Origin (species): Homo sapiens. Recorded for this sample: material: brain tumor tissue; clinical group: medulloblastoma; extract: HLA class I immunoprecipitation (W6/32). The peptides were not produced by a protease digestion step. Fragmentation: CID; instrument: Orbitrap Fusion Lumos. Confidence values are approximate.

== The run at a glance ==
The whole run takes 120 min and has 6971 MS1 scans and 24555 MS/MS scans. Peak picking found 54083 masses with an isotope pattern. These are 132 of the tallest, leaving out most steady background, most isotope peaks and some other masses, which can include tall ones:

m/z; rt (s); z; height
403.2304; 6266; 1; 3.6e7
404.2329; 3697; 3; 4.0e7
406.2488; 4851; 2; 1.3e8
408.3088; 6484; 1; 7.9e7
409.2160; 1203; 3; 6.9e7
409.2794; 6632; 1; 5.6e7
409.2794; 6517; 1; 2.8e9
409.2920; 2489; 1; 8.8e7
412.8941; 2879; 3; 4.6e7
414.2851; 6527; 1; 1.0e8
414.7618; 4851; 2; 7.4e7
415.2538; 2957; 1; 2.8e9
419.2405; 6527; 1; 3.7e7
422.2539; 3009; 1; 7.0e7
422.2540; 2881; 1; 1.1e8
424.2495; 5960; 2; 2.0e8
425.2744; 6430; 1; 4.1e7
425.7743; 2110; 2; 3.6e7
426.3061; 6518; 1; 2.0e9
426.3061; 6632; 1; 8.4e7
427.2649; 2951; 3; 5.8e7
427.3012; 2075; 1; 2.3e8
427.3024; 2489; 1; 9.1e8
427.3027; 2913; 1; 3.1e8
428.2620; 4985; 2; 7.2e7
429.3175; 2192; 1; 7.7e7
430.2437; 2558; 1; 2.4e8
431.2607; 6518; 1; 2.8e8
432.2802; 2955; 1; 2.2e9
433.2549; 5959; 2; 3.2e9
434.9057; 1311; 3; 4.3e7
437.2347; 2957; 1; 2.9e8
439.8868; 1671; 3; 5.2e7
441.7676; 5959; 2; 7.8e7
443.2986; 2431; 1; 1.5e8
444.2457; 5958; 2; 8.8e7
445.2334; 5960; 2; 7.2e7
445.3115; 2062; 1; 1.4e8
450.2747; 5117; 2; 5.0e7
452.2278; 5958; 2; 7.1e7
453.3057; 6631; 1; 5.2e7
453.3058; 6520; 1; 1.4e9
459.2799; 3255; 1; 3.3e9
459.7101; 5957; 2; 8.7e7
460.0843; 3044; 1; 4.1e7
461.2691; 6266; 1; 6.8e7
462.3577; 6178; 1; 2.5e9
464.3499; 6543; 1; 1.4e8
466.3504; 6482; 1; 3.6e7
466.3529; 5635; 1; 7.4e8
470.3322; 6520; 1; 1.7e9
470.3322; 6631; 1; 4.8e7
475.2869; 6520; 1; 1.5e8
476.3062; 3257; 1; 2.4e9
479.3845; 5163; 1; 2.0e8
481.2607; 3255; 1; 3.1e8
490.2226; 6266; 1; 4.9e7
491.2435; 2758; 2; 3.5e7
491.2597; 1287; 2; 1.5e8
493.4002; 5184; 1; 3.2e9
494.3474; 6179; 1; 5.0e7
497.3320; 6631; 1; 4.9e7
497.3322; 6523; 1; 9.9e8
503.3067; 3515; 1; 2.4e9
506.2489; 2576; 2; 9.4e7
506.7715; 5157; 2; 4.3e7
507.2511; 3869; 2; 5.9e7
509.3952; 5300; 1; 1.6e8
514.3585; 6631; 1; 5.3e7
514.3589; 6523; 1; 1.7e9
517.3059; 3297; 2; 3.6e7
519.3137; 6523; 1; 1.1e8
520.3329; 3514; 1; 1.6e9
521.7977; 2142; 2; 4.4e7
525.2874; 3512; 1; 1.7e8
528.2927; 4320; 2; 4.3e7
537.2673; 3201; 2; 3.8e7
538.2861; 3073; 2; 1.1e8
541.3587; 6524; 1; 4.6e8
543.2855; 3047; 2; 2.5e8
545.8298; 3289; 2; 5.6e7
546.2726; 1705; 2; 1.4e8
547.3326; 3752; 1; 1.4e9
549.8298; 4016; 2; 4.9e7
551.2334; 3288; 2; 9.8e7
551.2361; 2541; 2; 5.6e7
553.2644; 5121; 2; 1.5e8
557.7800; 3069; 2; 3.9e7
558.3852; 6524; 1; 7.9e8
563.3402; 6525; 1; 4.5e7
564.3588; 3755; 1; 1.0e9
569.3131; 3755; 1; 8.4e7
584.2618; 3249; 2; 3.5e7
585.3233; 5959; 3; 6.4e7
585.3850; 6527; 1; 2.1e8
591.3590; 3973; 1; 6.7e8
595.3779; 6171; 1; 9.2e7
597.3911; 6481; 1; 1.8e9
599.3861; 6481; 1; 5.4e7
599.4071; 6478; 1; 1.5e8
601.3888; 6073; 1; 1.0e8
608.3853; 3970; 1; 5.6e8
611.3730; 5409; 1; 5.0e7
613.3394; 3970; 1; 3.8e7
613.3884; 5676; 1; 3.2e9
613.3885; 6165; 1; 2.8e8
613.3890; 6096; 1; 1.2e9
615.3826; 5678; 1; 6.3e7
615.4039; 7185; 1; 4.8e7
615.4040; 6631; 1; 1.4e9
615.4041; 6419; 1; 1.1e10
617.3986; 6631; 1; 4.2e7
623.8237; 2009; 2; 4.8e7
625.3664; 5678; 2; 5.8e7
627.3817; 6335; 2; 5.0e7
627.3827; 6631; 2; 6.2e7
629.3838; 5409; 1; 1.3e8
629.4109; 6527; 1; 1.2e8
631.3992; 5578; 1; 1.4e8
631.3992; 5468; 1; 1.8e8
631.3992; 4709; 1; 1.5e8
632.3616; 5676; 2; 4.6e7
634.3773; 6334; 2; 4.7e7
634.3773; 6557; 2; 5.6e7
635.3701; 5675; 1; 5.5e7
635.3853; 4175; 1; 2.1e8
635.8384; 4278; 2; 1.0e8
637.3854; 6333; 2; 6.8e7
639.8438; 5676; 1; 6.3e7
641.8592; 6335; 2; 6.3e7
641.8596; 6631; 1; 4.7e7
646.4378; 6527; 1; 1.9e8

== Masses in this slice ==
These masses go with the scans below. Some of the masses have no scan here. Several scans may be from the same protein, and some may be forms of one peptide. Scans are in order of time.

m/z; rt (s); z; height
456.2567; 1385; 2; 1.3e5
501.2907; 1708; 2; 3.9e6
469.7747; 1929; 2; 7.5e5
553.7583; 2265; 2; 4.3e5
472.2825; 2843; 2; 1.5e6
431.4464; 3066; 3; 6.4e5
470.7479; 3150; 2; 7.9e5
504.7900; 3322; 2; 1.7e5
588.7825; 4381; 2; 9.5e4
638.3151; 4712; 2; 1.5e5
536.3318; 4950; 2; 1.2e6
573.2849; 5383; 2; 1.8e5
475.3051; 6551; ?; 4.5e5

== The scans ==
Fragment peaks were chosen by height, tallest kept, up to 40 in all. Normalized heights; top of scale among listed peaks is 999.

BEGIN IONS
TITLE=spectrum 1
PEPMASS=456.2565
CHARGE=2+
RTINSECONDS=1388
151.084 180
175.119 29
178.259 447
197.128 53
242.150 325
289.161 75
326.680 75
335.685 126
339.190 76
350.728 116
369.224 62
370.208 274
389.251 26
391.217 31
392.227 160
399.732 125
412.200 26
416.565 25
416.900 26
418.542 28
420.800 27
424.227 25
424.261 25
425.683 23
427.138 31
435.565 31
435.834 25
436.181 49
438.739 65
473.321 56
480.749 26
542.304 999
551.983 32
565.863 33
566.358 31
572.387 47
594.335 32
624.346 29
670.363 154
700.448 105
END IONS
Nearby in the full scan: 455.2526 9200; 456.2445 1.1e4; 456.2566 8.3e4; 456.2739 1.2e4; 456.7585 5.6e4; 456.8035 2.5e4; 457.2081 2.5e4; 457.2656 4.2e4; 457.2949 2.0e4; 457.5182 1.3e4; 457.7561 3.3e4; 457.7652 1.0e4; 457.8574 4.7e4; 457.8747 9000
Peaks accounted for:
175.12 → y1
289.16 → y2
542.30 → y5
670.36 → y6
335.69 → y6²⁺
392.23 → y7²⁺
242.15 → b3
370.21 → b4
Proposed peptide: GAIQPGVNR
Posterior probability: 0.99
Alternative assignments: -

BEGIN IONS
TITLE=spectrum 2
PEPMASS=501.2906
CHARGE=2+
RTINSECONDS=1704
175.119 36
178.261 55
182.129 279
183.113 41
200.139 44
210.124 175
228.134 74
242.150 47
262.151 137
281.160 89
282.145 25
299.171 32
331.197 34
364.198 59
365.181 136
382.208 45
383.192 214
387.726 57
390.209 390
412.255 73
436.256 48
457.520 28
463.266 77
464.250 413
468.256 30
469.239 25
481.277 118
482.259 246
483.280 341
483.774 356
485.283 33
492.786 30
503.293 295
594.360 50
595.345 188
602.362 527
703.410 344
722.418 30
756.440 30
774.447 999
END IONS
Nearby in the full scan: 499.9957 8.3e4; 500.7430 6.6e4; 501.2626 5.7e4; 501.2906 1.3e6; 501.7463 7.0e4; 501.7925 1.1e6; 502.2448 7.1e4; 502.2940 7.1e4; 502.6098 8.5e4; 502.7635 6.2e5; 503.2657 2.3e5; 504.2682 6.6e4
Peaks accounted for:
175.12 → y1
262.15 → y2
390.21 → y3
503.29 → y4
602.36 → y5
703.41 → y6
774.45 → y7
387.73 → y7²⁺
228.13 → b2
299.17 → b3
485.28 → y4-H2O
756.44 → y7-H2O
210.12 → b2-H2O
281.16 → b3-H2O
282.15 → b3-NH3
382.21 → b4-H2O
383.19 → b4-NH3
481.28 → b5-H2O
482.26 → b5-NH3
594.36 → b6-H2O
595.35 → b6-NH3
722.42 → b7-H2O
200.14 → a2
242.15 → internal IQ
Proposed peptide: QVATVIQSR
Posterior probability: 0.99
Alternative assignments: -

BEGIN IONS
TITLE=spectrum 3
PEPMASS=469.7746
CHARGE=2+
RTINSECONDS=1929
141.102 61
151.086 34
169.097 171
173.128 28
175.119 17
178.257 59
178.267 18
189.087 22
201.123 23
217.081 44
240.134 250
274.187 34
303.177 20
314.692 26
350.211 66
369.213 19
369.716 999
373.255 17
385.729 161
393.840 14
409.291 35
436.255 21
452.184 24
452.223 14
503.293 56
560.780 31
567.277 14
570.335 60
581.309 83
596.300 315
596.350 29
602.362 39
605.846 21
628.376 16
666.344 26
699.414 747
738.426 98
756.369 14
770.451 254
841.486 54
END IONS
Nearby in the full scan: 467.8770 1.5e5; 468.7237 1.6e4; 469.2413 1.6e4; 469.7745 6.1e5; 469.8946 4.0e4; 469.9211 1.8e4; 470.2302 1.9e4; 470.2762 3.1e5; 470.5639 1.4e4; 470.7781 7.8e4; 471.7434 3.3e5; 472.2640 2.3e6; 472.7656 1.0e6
Peaks accounted for:
175.12 → y1
303.18 → y2
503.29 → y4
602.36 → y5
699.41 → y6
350.21 → y6²⁺
770.45 → y7
385.73 → y7²⁺
841.49 → y8
169.10 → b2
240.13 → b3
436.26 → b5
151.09 → b2-H2O
141.10 → a2
173.13 → internal SI-CO
201.12 → internal SI
Proposed peptide: PAAPVSIQR
Posterior probability: 0.99
Alternative assignments: -

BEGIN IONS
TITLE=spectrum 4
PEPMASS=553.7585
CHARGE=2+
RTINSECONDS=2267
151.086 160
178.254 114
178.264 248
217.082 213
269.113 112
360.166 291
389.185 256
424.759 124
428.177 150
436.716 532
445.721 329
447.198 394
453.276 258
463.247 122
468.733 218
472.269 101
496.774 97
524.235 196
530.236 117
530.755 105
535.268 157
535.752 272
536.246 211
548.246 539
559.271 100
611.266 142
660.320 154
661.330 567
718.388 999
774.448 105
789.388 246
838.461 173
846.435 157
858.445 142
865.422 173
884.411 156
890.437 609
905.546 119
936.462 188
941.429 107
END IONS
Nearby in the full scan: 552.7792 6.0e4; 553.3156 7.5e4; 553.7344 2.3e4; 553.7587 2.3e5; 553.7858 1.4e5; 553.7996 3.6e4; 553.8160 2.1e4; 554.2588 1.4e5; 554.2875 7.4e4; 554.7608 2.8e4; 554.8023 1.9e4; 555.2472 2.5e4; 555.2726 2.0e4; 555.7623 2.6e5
Peaks accounted for:
360.17 → y3
447.20 → y4
548.25 → y5
661.33 → y6
789.39 → y7
890.44 → y8
445.72 → y8²⁺
217.08 → b2
559.27 → b5
660.32 → b6
884.41 → b8
941.43 → b9
530.24 → y5-H2O
436.72 → y8-H2O²⁺
428.18 → b4-H2O
Proposed peptide: SETQITSHGF
Posterior probability: 0.99
Alternative assignments: -
Probably mixed in: VAAM[+15.9949]PRPVSY, charge 2, m/z 553.79; its peaks: y2 269.11, b4 389.19, y6 718.39, b8 838.46, y7 865.42, y8 936.46

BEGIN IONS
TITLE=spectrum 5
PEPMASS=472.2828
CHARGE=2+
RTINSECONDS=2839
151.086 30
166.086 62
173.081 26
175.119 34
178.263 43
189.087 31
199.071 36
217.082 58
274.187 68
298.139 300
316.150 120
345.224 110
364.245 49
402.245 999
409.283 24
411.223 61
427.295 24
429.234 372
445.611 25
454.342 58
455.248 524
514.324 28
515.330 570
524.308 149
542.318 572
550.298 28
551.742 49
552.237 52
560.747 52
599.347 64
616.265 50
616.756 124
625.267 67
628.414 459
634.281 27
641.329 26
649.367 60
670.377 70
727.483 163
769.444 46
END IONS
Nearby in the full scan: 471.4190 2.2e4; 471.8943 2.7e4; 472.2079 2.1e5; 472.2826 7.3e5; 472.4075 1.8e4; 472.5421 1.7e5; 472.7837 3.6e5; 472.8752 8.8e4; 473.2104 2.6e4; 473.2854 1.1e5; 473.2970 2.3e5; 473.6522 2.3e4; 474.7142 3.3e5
Peaks accounted for:
175.12 → y1
274.19 → y2
345.22 → y3
402.25 → y4
515.33 → y5
628.41 → y6
727.48 → y7
364.25 → y7²⁺
217.08 → b2
316.15 → b3
429.23 → b4
542.32 → b5
670.38 → b7
769.44 → b8
199.07 → b2-H2O
298.14 → b3-H2O
411.22 → b4-H2O
524.31 → b5-H2O
189.09 → a2
514.32 → a5
427.30 → internal TVLI
Proposed peptide: DTVLIGAVR
Posterior probability: 0.99
Alternative assignments: -

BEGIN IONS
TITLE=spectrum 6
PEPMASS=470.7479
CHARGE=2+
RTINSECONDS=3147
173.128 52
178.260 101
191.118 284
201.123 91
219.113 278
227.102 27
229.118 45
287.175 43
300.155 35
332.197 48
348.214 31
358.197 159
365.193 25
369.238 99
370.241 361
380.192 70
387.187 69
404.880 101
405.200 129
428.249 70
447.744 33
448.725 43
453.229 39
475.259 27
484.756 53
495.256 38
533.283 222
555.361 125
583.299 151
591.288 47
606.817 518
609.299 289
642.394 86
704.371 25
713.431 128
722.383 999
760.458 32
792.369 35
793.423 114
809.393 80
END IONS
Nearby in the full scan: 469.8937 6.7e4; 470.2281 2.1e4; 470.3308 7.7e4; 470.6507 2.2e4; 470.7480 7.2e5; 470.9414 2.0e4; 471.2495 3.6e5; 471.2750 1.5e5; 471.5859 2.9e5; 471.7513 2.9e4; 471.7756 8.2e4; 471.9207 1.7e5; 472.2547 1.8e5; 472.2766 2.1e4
Peaks accounted for:
358.20 → y3
495.26 → y4
609.30 → y5
722.38 → y6
793.42 → y7
219.11 → b2
332.20 → b3
583.30 → b5
809.39 → b7
405.20 → b7²⁺
591.29 → y5-H2O
704.37 → y6-H2O
792.37 → b7-NH3
191.12 → a2
227.10 → internal PE
365.19 → internal LNH
Proposed peptide: FALNHPEL
Posterior probability: 0.99
Alternative assignments: -

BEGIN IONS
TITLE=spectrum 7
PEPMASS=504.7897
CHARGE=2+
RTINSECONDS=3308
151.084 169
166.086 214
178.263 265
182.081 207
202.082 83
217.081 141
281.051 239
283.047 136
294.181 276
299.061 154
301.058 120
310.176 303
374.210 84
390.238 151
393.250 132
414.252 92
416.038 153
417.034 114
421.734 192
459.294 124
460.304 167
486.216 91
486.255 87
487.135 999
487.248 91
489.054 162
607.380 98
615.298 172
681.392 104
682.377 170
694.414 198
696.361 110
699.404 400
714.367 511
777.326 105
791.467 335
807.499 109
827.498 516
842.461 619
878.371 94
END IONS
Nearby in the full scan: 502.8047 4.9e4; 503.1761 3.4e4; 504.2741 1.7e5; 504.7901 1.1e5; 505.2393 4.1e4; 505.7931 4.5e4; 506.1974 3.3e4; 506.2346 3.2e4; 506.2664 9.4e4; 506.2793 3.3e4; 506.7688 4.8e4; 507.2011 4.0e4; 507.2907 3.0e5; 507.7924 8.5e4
Peaks accounted for:
182.08 → y1
310.18 → y2
607.38 → y5
694.41 → y6
807.50 → y7
202.08 → b2
699.40 → b7
827.50 → b8
414.25 → b8²⁺
681.39 → b7-H2O
682.38 → b7-NH3
Proposed peptide: SNLSLALKY
Posterior probability: 0.99
Alternative assignments: -
Probably mixed in: SEGELVVKF, charge 2, m/z 504.27; its peaks: y1 166.09, b2 217.08, y2 294.18, y3 393.25, b6 615.30, b7 714.37, y7 791.47, b8 842.46

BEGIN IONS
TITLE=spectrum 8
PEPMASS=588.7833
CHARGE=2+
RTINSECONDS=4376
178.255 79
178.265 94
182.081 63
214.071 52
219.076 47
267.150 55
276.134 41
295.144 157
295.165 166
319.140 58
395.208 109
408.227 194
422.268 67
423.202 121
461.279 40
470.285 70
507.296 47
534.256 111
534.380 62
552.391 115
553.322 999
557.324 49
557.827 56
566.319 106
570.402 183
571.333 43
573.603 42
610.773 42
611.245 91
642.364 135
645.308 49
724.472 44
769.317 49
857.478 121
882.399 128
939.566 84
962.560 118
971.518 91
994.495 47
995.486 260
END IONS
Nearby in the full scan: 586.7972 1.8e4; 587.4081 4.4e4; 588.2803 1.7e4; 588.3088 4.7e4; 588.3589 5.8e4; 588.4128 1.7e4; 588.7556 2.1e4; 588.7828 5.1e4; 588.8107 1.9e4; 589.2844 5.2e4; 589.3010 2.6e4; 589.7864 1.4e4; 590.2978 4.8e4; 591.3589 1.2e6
Peaks accounted for:
182.08 → y1
295.17 → y2
566.32 → y5
611.25 → b5
769.32 → b7
882.40 → b8
995.49 → b9
461.28 → y4-H2O
Proposed peptide: YFDGQSALLY
Posterior probability: 0.90
Alternative assignments: -
Probably mixed in: KEFEPLLNW, charge 2, m/z 588.31; its peaks: y2 319.14, b4 534.26, y5 642.36, b7 857.48, b8 971.52

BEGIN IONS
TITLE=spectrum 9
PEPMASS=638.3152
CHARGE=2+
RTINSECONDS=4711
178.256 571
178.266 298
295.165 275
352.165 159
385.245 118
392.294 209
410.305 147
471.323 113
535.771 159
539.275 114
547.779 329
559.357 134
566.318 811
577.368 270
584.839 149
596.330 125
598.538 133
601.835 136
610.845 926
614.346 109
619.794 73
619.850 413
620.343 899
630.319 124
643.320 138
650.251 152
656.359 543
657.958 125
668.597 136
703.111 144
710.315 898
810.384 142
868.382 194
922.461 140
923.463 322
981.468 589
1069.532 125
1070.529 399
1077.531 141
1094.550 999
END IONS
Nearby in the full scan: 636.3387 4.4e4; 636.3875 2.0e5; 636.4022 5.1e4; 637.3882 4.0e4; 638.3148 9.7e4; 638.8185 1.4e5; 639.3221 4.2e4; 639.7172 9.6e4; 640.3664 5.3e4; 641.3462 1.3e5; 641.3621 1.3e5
Compared with scan 8, the neutral mass is about 99.06 Da heavier. Shared peaks include scan 8's y2 and y5. Moved by the same mass: that scan's b5 to 710.32 (b6 here), b7 to 868.38 (b8 here), b8 to 981.47 (b9 here), b9 to 1094.55 (b10 here).
Peaks accounted for:
295.17 → y2
566.32 → y5
710.32 → b6
868.38 → b8
981.47 → b9
1094.55 → b10
1077.53 → b10-NH3
385.25 → internal SALL
Proposed peptide: VYFDGQSALLY
Posterior probability: 0.90
Alternative assignments: -

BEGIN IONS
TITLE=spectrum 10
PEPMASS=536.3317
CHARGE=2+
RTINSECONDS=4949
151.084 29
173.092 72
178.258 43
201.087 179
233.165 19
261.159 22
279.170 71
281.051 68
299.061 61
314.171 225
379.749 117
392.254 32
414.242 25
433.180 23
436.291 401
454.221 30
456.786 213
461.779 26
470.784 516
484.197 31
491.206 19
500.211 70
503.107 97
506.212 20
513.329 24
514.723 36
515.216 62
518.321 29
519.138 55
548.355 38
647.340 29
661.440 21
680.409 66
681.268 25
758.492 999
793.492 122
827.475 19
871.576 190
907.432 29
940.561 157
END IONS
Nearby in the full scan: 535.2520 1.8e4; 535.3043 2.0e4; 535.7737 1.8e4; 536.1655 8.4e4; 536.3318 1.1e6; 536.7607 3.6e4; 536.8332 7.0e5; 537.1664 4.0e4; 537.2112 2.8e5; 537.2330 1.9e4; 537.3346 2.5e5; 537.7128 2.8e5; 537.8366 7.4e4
Peaks accounted for:
279.17 → y2
392.25 → y3
548.36 → y4
661.44 → y5
758.49 → y6
379.75 → y6²⁺
871.58 → y7
436.29 → y7²⁺
201.09 → b2
314.17 → b3
680.41 → b6
793.49 → b7
940.56 → b8
470.78 → b8²⁺
261.16 → y2-H2O
461.78 → b8-H2O²⁺
173.09 → a2
Proposed peptide: AELPLRLFL
Posterior probability: 0.99
Alternative assignments: -

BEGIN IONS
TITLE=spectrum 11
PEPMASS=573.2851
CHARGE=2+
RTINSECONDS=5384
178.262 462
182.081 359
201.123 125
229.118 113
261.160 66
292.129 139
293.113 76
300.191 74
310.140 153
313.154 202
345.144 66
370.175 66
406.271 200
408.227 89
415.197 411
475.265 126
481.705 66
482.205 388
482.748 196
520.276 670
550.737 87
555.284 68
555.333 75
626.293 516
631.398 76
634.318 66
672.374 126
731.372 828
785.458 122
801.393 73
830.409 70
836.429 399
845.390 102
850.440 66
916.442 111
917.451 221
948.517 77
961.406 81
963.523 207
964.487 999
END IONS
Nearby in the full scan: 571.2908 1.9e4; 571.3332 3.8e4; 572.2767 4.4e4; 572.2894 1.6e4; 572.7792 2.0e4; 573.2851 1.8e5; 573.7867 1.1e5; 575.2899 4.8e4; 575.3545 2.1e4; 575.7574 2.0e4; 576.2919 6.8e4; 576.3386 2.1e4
Peaks accounted for:
182.08 → y1
310.14 → y2
520.28 → y4
634.32 → y5
731.37 → y6
917.45 → y7
229.12 → b2
415.20 → b3
626.29 → b5
836.43 → b7
964.49 → b8
292.13 → y2-H2O
293.11 → y2-NH3
201.12 → a2
Proposed peptide: DIWPNPLQY
Posterior probability: 0.50
Alternative assignments: DLWPNPLQY, probability 0.50
Mass alone cannot separate the I and L versions.

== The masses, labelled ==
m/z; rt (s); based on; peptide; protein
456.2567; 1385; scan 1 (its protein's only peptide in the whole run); GAIQPGVNR; DACH1 (or a close relative) (rests on one peptide)
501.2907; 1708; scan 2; QVATVIQSR; VPS35
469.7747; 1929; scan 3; PAAPVSIQR; LASP1
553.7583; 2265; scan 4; SETQITSHGF; ARFIP1
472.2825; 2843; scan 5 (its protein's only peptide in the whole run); DTVLIGAVR; KIDINS220 (rests on one peptide)
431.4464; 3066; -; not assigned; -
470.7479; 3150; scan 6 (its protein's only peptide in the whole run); FALNHPEL; NDRG3 (rests on one peptide)
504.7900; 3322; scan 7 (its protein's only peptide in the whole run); SNLSLALKY; TUBGCP6 (rests on one peptide)
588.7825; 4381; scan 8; YFDGQSALLY; CNTNAP3B (or a close relative)
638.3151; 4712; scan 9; VYFDGQSALLY; CNTNAP3B (or a close relative)
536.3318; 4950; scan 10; AELPLRLFL; VPS35
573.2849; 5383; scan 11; DIWPNPLQY (I or L uncertain); SET (or a close relative)
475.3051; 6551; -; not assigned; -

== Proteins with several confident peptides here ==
- Scans 2 and 10: 2 peptides of Vacuolar protein sorting-associated protein 35 (VPS35, Q96QK1). These scans cover residues 331-339 and 577-585 of its 796 residues.
- Scans 8 and 9: 2 peptides of Contactin-associated protein-like 3B (CNTNAP3B, Q96NU0). These scans cover residues 184-194 of its 1288 residues. Each could also come from a close relative.